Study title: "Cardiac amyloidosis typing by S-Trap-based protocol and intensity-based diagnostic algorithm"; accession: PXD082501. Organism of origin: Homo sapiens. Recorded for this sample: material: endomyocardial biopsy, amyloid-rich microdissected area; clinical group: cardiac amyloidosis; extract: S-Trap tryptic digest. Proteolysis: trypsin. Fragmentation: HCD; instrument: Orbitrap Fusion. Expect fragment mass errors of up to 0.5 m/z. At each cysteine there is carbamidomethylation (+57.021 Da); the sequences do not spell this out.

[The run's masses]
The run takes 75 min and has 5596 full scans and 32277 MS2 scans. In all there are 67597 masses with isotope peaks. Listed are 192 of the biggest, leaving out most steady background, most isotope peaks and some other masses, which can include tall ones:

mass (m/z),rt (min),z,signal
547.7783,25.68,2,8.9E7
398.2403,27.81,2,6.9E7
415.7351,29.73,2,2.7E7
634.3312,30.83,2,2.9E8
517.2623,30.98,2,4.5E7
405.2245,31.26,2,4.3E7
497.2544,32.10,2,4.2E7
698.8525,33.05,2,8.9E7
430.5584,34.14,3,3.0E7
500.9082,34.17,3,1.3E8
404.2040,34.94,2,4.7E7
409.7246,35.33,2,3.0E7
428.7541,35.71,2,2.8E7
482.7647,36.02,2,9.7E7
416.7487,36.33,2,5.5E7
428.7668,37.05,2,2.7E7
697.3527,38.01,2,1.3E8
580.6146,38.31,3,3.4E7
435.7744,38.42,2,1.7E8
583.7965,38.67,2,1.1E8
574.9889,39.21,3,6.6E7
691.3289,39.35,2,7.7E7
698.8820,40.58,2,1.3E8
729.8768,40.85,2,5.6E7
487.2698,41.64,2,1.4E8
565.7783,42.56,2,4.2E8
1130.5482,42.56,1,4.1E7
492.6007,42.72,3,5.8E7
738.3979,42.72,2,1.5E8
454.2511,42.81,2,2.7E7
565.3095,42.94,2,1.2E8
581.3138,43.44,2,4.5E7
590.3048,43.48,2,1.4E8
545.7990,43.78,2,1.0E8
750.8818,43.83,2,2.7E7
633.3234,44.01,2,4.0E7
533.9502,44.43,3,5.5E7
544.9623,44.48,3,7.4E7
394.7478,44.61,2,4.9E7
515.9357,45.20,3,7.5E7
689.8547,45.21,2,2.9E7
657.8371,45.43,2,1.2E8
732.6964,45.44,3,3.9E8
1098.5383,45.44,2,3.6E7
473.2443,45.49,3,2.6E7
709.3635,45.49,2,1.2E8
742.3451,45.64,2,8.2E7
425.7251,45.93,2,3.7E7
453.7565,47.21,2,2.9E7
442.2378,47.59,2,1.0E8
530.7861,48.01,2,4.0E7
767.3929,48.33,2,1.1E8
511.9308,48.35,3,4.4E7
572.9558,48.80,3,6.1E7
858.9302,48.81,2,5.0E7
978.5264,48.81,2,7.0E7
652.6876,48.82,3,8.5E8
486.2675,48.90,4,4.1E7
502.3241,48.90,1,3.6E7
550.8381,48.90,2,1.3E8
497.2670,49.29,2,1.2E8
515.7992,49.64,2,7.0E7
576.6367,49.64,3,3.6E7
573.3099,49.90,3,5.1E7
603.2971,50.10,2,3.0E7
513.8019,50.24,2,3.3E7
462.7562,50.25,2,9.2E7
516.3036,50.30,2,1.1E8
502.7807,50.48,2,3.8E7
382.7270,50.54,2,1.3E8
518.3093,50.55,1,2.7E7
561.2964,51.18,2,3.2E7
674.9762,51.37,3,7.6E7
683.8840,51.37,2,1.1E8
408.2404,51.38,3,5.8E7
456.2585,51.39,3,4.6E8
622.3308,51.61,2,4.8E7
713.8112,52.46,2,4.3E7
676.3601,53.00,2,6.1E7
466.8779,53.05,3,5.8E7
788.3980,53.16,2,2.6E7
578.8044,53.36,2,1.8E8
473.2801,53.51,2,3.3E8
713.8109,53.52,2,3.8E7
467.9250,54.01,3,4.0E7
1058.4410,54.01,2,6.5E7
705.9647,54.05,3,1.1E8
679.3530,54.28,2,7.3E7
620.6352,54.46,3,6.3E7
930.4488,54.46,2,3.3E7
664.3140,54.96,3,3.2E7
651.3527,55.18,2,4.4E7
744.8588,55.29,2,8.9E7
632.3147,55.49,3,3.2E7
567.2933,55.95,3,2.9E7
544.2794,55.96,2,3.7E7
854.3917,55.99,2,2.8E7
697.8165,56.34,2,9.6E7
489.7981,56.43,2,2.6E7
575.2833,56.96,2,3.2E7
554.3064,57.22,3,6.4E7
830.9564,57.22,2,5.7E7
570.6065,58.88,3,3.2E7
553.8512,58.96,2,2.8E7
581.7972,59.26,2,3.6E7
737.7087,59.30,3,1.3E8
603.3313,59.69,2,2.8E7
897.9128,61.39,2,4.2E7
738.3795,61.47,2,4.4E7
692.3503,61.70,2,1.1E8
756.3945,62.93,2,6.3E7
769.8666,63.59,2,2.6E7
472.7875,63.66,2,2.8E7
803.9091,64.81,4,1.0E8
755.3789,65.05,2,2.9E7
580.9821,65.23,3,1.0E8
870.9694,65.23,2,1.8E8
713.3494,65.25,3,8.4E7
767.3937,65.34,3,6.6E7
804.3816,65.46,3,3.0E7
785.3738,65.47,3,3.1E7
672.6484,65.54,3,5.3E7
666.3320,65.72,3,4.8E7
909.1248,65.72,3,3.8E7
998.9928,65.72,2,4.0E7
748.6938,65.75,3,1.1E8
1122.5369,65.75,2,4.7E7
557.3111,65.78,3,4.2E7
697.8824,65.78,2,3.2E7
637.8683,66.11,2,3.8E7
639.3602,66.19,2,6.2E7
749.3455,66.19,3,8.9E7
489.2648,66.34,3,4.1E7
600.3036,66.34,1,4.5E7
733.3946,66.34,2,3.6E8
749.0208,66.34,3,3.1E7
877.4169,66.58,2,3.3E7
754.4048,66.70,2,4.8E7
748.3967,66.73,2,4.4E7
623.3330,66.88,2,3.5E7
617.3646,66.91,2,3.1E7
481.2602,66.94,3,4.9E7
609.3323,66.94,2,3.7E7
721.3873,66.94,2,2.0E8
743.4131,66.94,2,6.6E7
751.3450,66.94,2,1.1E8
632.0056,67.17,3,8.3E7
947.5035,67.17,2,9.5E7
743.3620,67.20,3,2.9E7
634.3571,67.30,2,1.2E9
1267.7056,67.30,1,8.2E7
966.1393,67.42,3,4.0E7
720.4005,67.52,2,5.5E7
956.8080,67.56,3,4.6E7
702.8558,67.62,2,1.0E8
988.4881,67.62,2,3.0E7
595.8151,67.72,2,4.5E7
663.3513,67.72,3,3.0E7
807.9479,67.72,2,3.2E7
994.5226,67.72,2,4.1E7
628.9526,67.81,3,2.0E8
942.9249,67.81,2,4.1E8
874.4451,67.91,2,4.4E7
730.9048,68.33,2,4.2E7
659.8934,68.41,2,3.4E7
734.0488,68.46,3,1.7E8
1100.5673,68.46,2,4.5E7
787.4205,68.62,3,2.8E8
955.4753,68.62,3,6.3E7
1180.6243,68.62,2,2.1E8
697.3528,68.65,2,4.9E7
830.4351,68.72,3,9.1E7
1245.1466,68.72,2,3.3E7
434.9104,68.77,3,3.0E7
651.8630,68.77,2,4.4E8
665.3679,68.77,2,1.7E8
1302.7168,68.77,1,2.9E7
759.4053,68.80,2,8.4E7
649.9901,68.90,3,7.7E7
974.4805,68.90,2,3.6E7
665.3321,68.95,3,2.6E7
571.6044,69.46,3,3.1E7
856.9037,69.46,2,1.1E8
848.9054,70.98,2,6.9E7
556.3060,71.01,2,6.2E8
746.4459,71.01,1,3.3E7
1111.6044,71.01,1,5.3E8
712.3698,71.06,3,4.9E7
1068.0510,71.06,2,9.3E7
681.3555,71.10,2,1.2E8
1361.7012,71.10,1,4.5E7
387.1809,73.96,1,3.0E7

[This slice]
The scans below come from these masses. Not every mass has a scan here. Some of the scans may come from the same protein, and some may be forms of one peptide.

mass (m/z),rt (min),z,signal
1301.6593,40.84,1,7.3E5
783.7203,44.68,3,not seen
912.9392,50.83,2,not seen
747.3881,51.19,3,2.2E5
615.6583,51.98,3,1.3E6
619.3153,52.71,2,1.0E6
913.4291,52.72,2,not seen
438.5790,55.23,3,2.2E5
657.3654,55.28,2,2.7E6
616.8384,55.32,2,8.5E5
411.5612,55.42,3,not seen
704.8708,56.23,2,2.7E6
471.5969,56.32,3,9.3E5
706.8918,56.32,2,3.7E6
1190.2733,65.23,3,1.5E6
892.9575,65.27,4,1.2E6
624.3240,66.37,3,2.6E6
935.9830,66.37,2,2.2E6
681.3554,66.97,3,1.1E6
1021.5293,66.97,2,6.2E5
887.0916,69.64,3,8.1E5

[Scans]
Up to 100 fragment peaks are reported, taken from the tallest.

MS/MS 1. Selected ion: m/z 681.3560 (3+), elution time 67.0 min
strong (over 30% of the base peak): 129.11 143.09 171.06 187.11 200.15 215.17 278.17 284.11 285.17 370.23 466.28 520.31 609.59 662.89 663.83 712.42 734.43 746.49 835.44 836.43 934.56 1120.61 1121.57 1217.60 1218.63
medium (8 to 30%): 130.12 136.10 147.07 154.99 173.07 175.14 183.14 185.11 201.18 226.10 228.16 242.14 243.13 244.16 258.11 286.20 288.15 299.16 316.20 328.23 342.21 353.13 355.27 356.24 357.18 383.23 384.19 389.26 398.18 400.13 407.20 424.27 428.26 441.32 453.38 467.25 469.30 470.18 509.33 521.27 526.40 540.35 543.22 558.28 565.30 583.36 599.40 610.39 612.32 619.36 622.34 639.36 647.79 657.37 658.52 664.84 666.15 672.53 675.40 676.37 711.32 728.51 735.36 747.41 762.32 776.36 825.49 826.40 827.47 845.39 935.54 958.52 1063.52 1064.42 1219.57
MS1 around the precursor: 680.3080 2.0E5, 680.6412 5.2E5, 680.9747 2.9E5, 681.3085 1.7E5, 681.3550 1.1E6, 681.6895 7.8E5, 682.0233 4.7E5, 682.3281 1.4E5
Fragment assignments: 129.11: y1-H2O, 143.09: a2, 147.07: y1, 171.06: b2, 278.17: y2, 285.17: b3, 398.18: b4, 407.20: y3, 441.32: a5, 469.30: b5, 509.33: b6-NH3, 520.31: y4, 526.40: b6, 609.59: y11++, 619.36: y5, 622.34: b7-NH3, 639.36: b7, 675.40: precursor-H2O+++, 712.42: b15++, 734.43: y6, 735.36: y6 iso1, 825.49: b9, 835.44: y7, 836.43: y7 iso1, 934.56: y8, 935.54: y8 iso1, 1063.52: y9, 1064.42: y9 iso1, 1120.61: y10, 1121.57: y10 iso1, 1217.60: y11
Putative peptide: AVNIAGIGEPGEVTDVIEMK - 99%
From: Titin (TTN, Q8WZ42)

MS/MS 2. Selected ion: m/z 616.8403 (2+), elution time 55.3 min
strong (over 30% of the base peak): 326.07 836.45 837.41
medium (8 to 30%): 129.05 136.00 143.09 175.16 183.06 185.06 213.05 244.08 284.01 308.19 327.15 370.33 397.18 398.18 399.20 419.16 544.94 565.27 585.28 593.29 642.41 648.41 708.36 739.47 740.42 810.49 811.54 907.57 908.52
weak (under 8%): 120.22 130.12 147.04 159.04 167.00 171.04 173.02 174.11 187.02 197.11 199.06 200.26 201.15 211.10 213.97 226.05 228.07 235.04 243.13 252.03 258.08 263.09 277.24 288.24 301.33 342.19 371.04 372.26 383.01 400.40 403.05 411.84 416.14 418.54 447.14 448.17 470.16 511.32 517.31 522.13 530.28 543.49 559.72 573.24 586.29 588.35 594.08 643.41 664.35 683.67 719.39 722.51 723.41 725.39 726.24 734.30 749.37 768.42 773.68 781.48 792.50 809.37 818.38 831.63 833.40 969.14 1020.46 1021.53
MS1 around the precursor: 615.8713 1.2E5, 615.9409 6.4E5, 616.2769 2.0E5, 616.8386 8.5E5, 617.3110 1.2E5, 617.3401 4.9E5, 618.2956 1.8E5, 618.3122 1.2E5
Fragment assignments: 129.05: y1-H2O, 147.04: y1, 185.06: a2, 213.05: b2, 244.08: y2, 308.19: b3-H2O, 326.07: b3, 370.33: y7++, 397.18: b4, 398.18: b4 iso1, 573.24: b6-H2O, 585.28: y5, 586.29: y5 iso1, 642.41: y6, 643.41: y6 iso1, 648.41: b7, 739.47: y7, 740.42: y7 iso1, 836.45: y8, 837.41: y8 iso1, 907.57: y9, 908.52: y9 iso1
Putative peptide: DPIAPPGPPFPK - 99%
From: Titin (TTN, Q8WZ42)

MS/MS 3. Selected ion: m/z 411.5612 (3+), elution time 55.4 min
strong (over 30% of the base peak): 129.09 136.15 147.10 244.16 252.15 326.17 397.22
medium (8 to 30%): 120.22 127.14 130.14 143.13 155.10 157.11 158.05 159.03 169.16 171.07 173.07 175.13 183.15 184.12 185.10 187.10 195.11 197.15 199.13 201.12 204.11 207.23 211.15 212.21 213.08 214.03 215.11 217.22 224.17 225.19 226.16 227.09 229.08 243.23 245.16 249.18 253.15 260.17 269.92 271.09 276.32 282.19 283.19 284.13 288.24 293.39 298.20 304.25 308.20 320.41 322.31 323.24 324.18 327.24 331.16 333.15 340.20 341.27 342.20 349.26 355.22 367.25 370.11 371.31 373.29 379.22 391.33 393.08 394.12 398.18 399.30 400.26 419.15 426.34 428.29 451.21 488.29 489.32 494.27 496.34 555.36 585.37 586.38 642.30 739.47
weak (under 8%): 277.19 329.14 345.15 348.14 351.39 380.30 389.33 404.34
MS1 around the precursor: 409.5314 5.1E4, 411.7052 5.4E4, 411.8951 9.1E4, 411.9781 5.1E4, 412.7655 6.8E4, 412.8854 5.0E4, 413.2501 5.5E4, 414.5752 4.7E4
The same neutral mass as scan 2, at another charge and at about the same time. Shared peaks include that scan's b2, b3, b4, y1, y2, y5, y6 and y7.
Fragment assignments: 129.09: y1-H2O, 147.10: y1, 195.11: b2-H2O, 213.08: b2, 226.16: y2-H2O, 244.16: y2, 298.20: a3, 308.20: b3-H2O, 326.17: b3, 379.22: b4-H2O, 391.33: y3, 397.22: b4, 488.29: y4, 489.32: y4 iso1, 494.27: b5, 585.37: y5, 642.30: y6, 739.47: y7
Putative peptide: DPIAPPGPPFPK - 99%
From: Titin (TTN, Q8WZ42)

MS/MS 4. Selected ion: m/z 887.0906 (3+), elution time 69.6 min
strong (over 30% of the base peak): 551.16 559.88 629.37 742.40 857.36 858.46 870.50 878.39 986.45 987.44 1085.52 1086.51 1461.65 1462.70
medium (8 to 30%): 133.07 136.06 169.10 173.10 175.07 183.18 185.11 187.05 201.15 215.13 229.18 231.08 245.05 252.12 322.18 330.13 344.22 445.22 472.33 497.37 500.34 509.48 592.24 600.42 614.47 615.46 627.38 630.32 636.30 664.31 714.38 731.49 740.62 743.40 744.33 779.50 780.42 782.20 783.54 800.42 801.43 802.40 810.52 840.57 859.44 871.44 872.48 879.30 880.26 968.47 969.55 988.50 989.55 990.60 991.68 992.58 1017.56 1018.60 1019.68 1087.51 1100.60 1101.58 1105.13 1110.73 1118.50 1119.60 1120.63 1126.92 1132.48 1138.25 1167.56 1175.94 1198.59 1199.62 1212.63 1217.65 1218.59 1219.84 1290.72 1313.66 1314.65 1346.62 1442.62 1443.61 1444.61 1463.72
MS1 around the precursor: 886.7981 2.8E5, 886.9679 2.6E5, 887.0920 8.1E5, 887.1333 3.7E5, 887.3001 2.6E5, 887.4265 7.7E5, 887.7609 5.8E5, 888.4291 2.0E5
Fragment assignments: 136.06: imm Y, 175.07: y1, 322.18: y2, 472.33: a4, 500.34: b4, 509.48: b8++, 559.88: b9++, 614.47: y4, 629.37: b5, 630.32: b5 iso1, 714.38: a6, 731.49: b12++, 742.40: b6, 743.40: y5, 744.33: y5 iso1, 800.42: y6, 857.36: y7, 858.46: y7 iso1, 870.50: b7, 871.44: b7 iso1, 968.47: y8-H2O, 986.45: y8, 987.44: y8 iso1, 1017.56: b8, 1018.60: b8 iso1, 1085.52: y9, 1086.51: y9 iso1, 1100.60: b9-H2O, 1105.13: b19++, 1118.50: b9, 1198.59: y10, 1199.62: b10-H2O, 1217.65: b10, 1218.59: b10 iso1, 1313.66: y11, 1314.65: y11 iso1, 1346.62: b11, 1442.62: y12, 1461.65: b12, 1462.70: b12 iso1
Putative peptide: RDVEELQFTVEDLVEGGEYEFR - 99%
From: Titin (TTN, Q8WZ42)

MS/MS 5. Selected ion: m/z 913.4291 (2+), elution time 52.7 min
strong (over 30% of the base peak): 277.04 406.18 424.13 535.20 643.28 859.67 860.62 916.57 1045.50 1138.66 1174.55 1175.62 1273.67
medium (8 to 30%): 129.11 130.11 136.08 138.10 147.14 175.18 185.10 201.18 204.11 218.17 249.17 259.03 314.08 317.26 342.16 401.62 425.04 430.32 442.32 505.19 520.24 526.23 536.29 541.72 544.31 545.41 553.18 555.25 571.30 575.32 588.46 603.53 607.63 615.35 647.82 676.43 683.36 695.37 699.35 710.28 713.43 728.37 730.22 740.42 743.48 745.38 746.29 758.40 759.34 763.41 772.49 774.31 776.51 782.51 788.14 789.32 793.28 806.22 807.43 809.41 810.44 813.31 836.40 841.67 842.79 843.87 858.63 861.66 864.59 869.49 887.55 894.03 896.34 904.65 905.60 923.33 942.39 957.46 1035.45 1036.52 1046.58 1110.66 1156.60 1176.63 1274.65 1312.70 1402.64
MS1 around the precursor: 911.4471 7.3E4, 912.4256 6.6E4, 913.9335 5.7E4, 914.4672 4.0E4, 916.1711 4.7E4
Fragment assignments: 129.11: y1-H2O, 147.14: y1, 218.17: y2, 249.17: a2, 259.03: b2-H2O, 277.04: b2, 317.26: y3, 406.18: b3-H2O, 424.13: b3, 430.32: y4, 535.20: b4-H2O, 536.29: b4-H2O iso1, 544.31: y5, 553.18: b4, 643.28: y6, 740.42: y7-H2O, 758.40: y7, 859.67: y8, 860.62: y8 iso1, 904.65: precursor-H2O++, 916.57: y9, 1045.50: y10, 1046.58: y10 iso1, 1156.60: y11-H2O, 1174.55: y11, 1175.62: y11 iso1, 1273.67: y12, 1274.65: y12 iso1, 1402.64: y13
Putative peptide: EFM(+15.99)EVEEGTN(+0.98)VNIVAK - 90%; else EFM(+15.99)EVEEGTNVN(+0.98)IVAK - 10%
Too few site-determining ions to place the modification firmly.
From: Titin (TTN, Q8WZ42)

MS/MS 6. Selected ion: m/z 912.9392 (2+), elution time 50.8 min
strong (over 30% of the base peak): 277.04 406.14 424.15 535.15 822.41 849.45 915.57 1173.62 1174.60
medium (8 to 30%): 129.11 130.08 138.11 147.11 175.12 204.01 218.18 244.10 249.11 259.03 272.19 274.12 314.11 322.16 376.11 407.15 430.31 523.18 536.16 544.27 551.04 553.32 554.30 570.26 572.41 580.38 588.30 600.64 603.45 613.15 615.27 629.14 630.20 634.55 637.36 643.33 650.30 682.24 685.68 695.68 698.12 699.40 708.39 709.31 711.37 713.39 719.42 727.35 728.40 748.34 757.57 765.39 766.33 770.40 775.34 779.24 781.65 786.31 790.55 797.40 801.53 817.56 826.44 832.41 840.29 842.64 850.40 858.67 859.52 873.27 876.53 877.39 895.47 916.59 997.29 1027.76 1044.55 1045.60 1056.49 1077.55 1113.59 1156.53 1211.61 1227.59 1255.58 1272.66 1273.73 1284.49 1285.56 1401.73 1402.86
Compared with scan 5, the neutral mass is about 0.98 Da lighter. Recurring here: that scan's b2, b3, b4, y1, y2, y4, y5 and y6.
Fragment assignments: 129.11: y1-H2O, 147.11: y1, 218.18: y2, 249.11: a2, 259.03: b2-H2O, 277.04: b2, 406.14: b3-H2O, 407.15: b3-H2O iso1, 424.15: b3, 430.31: y4, 535.15: b4-H2O, 544.27: y5, 553.32: b4, 643.33: y6, 757.57: y7, 915.57: y9, 916.59: y9 iso1, 1044.55: y10, 1156.53: y11-NH3, 1173.62: y11, 1174.60: y11 iso1, 1272.66: y12, 1401.73: y13, 1402.86: y13 iso1
Putative peptide: EFM(+15.99)EVEEGTNVNIVAK - 99%
From: Titin (TTN, Q8WZ42)

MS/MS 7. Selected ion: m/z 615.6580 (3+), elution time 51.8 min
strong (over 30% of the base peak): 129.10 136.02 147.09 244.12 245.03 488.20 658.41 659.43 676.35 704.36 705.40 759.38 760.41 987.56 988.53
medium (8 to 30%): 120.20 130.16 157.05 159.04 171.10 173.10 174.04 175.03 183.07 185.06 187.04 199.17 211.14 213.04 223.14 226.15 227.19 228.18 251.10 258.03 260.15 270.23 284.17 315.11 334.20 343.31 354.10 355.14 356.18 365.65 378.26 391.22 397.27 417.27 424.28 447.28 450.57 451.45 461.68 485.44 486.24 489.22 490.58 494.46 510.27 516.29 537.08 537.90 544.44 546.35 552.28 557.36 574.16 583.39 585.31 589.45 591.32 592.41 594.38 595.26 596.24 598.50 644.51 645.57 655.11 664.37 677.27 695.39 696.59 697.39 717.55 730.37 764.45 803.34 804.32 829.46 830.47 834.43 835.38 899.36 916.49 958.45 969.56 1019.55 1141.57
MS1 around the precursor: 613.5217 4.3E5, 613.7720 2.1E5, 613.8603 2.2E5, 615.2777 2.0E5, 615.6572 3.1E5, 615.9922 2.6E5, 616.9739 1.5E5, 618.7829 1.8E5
Fragment assignments: 129.10: b2, 147.09: y1, 226.15: y2-H2O, 244.12: y2, 258.03: b3, 391.22: y3, 488.20: y4, 489.22: y4 iso1, 494.46: b10++, 591.32: b6, 592.41: b6 iso1, 594.38: b12++, 658.41: y6, 676.35: a7, 704.36: b7, 705.40: b7 iso1, 759.38: y7, 987.56: b10, 988.53: b10 iso1, 1141.57: y11
Putative peptide: AGEPVHIPADVTGLPM(+15.99)PK - 99%
From: Titin (TTN, Q8WZ42)

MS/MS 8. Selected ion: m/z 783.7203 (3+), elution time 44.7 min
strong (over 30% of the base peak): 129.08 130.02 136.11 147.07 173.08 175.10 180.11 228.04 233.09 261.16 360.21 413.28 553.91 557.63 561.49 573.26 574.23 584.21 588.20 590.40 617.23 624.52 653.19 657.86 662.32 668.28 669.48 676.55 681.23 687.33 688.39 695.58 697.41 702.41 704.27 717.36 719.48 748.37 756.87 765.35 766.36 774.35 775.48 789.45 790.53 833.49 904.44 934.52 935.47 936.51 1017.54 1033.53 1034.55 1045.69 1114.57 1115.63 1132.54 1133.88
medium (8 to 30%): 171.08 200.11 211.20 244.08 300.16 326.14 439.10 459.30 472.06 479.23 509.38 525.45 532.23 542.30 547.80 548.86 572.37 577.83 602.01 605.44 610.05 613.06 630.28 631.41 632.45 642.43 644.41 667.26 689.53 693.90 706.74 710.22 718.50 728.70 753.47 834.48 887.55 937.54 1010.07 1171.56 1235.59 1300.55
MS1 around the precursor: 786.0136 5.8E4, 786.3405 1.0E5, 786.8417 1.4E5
Fragment assignments: 136.11: imm Y, 175.10: y1, 233.09: a2, 261.16: b2, 459.30: y4-NH3, 509.38: y9++, 525.45: b9++, 553.91: b10++, 573.26: y5, 702.41: y6, 789.45: y7, 790.53: y7 iso1, 904.44: y8, 936.51: b8, 1017.54: y9, 1114.57: y10, 1115.63: y10 iso1, 1235.59: b11, 1300.55: y12
Putative peptide: IM(+15.99)AQNK(+14.02)YGIGEPLDSEPETAR - 80%
From: Titin (TTN, Q8WZ42), if the peptide is right

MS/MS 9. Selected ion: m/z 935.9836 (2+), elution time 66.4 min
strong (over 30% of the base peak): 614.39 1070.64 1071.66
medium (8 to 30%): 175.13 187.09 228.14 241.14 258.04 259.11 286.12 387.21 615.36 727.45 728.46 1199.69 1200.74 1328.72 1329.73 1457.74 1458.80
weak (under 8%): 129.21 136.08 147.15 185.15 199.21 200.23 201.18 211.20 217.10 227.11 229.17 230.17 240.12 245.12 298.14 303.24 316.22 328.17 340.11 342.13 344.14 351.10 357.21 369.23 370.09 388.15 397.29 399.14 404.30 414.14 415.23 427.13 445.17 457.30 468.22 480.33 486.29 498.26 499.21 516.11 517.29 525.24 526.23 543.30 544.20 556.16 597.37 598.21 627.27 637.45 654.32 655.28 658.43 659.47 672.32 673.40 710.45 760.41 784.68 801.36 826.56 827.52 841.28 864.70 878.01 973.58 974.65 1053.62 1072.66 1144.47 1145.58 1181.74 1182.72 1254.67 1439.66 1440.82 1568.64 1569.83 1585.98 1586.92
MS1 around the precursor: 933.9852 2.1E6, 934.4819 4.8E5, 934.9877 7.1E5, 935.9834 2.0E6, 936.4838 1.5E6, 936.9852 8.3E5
Fragment assignments: 175.13: y1, 187.09: b2, 258.04: a3, 286.12: b3, 303.24: y2, 387.21: y3-NH3, 397.29: b4-NH3, 404.30: y3, 414.14: b4, 517.29: y4, 525.24: b5-H2O, 526.23: b5-NH3, 543.30: b5, 597.37: y5-NH3, 614.39: y5, 615.36: y5 iso1, 654.32: b6-H2O, 672.32: b6, 710.45: y6-NH3, 727.45: y6, 728.46: y6 iso1, 801.36: b7, 826.56: y7, 973.58: y8, 1053.62: y9-NH3, 1070.64: y9, 1071.66: y9 iso1, 1144.47: b10, 1181.74: y10-H2O, 1199.69: y10, 1328.72: y11, 1329.73: y11 iso1, 1440.82: y12-NH3, 1457.74: y12, 1585.98: y13
Putative peptide: GEVQEEEPFVLPLTQR - 99%
From: Titin (TTN, Q8WZ42)

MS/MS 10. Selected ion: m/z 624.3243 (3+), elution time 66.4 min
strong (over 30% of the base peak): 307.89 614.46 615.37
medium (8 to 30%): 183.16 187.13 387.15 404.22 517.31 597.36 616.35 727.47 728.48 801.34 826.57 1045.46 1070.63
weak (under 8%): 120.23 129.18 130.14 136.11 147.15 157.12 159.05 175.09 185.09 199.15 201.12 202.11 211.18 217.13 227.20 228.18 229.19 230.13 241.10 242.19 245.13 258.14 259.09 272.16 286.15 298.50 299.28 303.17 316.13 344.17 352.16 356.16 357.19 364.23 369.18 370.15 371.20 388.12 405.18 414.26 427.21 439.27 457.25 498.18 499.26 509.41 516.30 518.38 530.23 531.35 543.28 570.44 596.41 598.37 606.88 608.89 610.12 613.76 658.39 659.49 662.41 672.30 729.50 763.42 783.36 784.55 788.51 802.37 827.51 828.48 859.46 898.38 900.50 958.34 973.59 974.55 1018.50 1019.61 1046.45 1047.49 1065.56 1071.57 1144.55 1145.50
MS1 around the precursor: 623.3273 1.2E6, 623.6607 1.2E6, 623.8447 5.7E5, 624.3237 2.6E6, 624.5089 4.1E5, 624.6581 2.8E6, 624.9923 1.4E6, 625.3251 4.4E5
Same neutral mass as scan 9, in a different charge state and at about the same time. Recurring here: scan 9's y2, y3, y4, y5, y6, y7, y8 and y9.
Fragment assignments: 157.12: y1-H2O, 159.05: a2, 175.09: y1, 187.13: b2, 258.14: a3, 303.17: y2, 307.89: y5++, 387.15: y3-NH3, 404.22: y3, 405.18: y3 iso1, 414.26: b4, 499.26: y4-H2O, 517.31: y4, 518.38: y4 iso1, 543.28: b5, 597.36: y5-NH3, 598.37: y5-NH3 iso1, 614.46: y5, 615.37: y5 iso1, 672.30: b6, 727.47: y6, 728.48: y6 iso1, 783.36: b7-H2O, 801.34: b7, 802.37: b7 iso1, 826.57: y7, 827.51: y7 iso1, 898.38: b8, 973.59: y8, 974.55: y8 iso1, 1045.46: b9, 1046.45: b9 iso1, 1070.63: y9, 1071.57: y9 iso1, 1144.55: b10, 1145.50: b10 iso1
Putative peptide: GEVQEEEPFVLPLTQR - 99%
From: Titin (TTN, Q8WZ42)

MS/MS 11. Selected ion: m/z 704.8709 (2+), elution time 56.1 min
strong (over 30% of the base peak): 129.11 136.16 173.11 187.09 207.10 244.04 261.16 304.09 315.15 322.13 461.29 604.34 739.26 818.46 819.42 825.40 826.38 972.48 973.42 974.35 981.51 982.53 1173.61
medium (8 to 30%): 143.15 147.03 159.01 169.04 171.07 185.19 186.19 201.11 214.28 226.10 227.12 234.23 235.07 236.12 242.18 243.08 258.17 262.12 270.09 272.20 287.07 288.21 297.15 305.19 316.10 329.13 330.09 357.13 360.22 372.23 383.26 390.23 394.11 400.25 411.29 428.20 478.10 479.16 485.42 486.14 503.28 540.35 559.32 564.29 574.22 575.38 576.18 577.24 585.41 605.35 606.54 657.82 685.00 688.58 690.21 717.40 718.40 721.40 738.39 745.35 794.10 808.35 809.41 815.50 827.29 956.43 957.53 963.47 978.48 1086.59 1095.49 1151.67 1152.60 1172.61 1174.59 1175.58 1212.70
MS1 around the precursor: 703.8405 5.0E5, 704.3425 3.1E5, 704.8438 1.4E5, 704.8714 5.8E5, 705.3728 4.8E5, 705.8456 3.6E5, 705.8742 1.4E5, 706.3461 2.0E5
Fragment assignments: 129.11: y1-H2O, 136.16: imm Y, 147.03: y1, 159.01: a2, 169.04: b2-H2O, 187.09: b2, 258.17: b3, 261.16: y2, 287.07: a4, 297.15: b4-H2O, 315.15: b4, 372.23: y3-H2O, 390.23: y3, 400.25: a5, 428.20: b5, 503.28: y4, 604.34: y5, 717.40: y6, 818.46: y7, 819.42: y7 iso1, 963.47: y8-H2O, 981.51: y8, 1151.67: y10, 1152.60: y10 iso1
Putative peptide: ADAGIYTITLENK - 99%
From: Titin (TTN, Q8WZ42)

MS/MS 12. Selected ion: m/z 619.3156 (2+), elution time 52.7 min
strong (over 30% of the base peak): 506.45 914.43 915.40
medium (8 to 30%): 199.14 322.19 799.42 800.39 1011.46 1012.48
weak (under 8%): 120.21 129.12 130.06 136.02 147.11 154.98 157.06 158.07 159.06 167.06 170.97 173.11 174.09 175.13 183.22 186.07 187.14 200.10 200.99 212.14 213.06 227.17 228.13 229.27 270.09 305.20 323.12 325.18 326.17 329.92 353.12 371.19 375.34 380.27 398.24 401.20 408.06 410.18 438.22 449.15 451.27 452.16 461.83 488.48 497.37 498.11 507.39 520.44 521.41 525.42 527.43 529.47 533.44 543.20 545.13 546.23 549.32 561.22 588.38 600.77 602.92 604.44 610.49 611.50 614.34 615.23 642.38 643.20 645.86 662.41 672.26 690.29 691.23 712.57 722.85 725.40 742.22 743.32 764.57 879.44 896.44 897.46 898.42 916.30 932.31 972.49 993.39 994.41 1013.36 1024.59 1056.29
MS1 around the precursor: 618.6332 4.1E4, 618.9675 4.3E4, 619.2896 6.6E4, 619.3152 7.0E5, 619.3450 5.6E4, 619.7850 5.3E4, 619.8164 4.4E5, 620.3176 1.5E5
Fragment assignments: 120.21: imm F, 136.02: imm Y, 175.13: y1, 199.14: a2, 227.17: b2, 322.19: y2, 451.27: y3, 506.45: y8++, 614.34: y4, 615.23: y4 iso1, 799.42: y6, 800.39: y6 iso1, 896.44: y7-H2O, 897.46: y7-NH3, 914.43: y7, 915.40: y7 iso1, 993.39: y8-H2O, 994.41: y8-NH3, 1011.46: y8, 1012.48: y8 iso1
Putative peptide: LIPN(+0.98)GQYEFR - 90%; else LIPNGQ(+0.98)YEFR - 5%
Too few site-determining ions to place the modification firmly.
From: Titin (TTN, Q8WZ42)

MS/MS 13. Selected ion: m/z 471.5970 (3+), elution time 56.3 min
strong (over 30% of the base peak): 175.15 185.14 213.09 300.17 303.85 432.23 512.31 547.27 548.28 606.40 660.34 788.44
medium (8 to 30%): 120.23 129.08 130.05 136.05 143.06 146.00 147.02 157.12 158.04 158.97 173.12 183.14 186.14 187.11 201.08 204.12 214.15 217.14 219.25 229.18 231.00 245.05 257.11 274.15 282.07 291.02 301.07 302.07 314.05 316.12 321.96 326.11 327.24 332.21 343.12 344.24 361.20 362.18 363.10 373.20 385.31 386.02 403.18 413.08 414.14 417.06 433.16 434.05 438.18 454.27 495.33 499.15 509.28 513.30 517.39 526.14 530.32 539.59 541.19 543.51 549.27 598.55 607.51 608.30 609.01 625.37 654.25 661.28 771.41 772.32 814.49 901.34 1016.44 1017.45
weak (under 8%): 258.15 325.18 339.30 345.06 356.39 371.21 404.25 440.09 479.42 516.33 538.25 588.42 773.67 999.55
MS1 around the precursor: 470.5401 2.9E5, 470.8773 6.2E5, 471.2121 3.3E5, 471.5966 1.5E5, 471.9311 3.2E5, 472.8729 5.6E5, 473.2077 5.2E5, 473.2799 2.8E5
Fragment assignments: 157.12: y1-H2O, 175.15: y1, 185.14: a2, 213.09: b2, 274.15: y2, 300.17: b3, 361.20: y3, 432.23: y4, 433.16: y4 iso1, 512.31: b5, 513.30: b5 iso1, 547.27: y5, 548.28: y5 iso1, 625.37: b6, 660.34: y6, 661.28: y6 iso1, 788.44: y7, 999.55: y9-NH3, 1016.44: y9, 1017.45: y9 iso1
Putative peptide: LVSPDLQLDASVR - 99%
From: Titin (TTN, Q8WZ42)

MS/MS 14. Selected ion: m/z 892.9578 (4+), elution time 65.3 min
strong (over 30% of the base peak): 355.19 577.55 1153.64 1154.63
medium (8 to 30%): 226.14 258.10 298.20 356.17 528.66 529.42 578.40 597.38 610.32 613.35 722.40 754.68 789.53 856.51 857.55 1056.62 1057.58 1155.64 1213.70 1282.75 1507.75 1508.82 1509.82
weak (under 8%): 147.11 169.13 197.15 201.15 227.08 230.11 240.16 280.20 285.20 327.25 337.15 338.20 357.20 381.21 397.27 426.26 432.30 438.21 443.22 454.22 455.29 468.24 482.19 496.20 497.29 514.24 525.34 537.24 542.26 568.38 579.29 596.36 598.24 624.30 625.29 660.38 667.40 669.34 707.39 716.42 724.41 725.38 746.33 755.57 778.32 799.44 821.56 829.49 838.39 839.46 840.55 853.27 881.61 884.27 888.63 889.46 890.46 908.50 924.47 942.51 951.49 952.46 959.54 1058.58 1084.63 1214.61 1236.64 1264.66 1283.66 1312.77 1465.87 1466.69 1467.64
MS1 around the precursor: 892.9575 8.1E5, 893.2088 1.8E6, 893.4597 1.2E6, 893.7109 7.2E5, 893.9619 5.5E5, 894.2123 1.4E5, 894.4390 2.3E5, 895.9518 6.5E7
Fragment assignments: 147.11: y1, 169.13: b2-H2O, 230.11: a3, 240.16: b3-H2O, 258.10: b3, 432.30: y4, 454.22: b5-NH3, 528.66: y10++, 542.26: b6, 577.55: y11++, 596.36: b7-NH3, 613.35: b7, 660.38: y6, 754.68: y14++, 789.53: y7, 799.44: b9, 838.39: b10-H2O, 856.51: b10, 959.54: y9, 1056.62: y10, 1057.58: y10 iso1, 1153.64: y11, 1154.63: y11 iso1, 1236.64: b14, 1264.66: y12-H2O, 1282.75: y12, 1283.66: y12 iso1, 1465.87: b16, 1466.69: b16 iso1, 1507.75: y14, 1508.82: y14 iso1
Putative peptide: VSAVNAAGEGPPGETQPVTVAEPQEPPAVELDVSVK - 99%
From: Titin (TTN, Q8WZ42)

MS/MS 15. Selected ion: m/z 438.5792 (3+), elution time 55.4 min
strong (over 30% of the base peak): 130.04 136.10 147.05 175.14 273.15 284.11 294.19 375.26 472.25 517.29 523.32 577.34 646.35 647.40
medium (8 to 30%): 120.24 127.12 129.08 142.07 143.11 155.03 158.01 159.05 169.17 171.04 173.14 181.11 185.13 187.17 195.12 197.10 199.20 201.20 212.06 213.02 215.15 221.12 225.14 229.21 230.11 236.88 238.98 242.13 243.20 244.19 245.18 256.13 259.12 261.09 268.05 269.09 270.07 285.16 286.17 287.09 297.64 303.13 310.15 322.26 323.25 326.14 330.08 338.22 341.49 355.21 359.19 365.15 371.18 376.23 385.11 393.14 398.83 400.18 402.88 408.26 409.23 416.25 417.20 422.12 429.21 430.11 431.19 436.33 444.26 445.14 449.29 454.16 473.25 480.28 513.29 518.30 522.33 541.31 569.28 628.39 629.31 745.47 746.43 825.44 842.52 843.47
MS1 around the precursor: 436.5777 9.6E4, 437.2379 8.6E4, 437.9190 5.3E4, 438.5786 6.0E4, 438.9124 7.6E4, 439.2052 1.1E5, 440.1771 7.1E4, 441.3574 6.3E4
Fragment assignments: 175.14: y1, 286.17: y2-NH3, 303.13: y2, 375.26: b4, 376.23: b4 iso1, 416.25: y3, 472.25: b5, 473.25: b5 iso1, 517.29: y4, 518.30: y4 iso1, 569.28: b6, 646.35: y5, 647.40: y5 iso1, 745.47: y6, 842.52: y7, 843.47: y7 iso1
Putative peptide: FGIGPPVETIQR - 99%
From: Titin (TTN, Q8WZ42)

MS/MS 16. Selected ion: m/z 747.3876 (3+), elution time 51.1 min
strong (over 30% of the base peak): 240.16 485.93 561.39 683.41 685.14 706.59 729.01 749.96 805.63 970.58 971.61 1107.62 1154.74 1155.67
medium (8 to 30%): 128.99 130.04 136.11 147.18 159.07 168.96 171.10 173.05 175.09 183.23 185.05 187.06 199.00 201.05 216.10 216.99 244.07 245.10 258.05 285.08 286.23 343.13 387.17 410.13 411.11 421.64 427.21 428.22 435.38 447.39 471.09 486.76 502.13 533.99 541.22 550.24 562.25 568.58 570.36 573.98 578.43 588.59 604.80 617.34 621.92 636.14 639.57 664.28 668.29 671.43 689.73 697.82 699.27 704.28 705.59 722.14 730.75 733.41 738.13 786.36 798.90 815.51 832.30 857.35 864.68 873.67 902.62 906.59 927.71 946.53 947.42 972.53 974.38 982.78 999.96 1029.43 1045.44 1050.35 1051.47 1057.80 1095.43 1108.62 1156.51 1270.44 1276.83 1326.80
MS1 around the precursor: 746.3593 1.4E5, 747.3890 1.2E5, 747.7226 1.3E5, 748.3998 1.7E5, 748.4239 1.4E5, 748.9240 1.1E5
Fragment assignments: 147.18: y1, 159.07: a2, 187.06: b2, 240.16: b3-H2O, 258.05: b3, 387.17: b4, 485.93: y9++, 502.13: b5, 561.39: y5, 671.43: y6-H2O, 805.63: y16++, 873.67: y8, 927.71: y18++, 970.58: y9, 1057.80: y10, 1154.74: y11, 1155.67: y11 iso1, 1326.80: y13
Putative peptide: VSAEN(+0.98)EIGIGDPSPPSKPVFAK - 90%
From: Titin (TTN, Q8WZ42)

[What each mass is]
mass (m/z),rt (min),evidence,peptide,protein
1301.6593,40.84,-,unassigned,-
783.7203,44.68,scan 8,IM(+15.99)AQNK(+14.02)YGIGEPLDSEPETAR (uncertain),"TTN, if the peptide is right"
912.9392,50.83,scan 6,EFM(+15.99)EVEEGTNVNIVAK,TTN
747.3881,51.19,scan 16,VSAEN(+0.98)EIGIGDPSPPSKPVFAK,TTN
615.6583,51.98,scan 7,AGEPVHIPADVTGLPM(+15.99)PK,TTN
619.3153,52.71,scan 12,LIPN(+0.98)GQYEFR (site uncertain),TTN
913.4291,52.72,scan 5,EFM(+15.99)EVEEGTN(+0.98)VNIVAK (site uncertain),TTN
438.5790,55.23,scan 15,FGIGPPVETIQR,TTN
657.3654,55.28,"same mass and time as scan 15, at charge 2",FGIGPPVETIQR,TTN
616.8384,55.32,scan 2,DPIAPPGPPFPK,TTN
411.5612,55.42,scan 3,DPIAPPGPPFPK,TTN
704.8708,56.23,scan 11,ADAGIYTITLENK,TTN
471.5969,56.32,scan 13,LVSPDLQLDASVR,TTN
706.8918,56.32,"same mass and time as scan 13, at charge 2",LVSPDLQLDASVR,TTN
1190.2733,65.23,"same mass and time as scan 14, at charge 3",VSAVNAAGEGPPGETQPVTVAEPQEPPAVELDVSVK,TTN
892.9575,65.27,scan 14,VSAVNAAGEGPPGETQPVTVAEPQEPPAVELDVSVK,TTN
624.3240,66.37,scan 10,GEVQEEEPFVLPLTQR,TTN
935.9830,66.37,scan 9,GEVQEEEPFVLPLTQR,TTN
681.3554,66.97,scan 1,AVNIAGIGEPGEVTDVIEMK,TTN
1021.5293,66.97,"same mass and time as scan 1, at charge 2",AVNIAGIGEPGEVTDVIEMK,TTN
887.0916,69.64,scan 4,RDVEELQFTVEDLVEGGEYEFR,TTN

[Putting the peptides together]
- Scans 1, 2, 3, 4, 5, 6, 7, 9, 10, 11, 12, 13, 14, 15 and 16: 12 peptides of Titin (TTN, Q8WZ42). These scans cover residues 15379-15391, 15665-15680, 16003-16038, 16339-16356, 16490-16499, 16918-16929, 16996-17017, 17051-17066, 17344-17355, 17424-17443, 17446-17458 and 18013-18034 of its 34350 residues. Scan 8 may belong here too.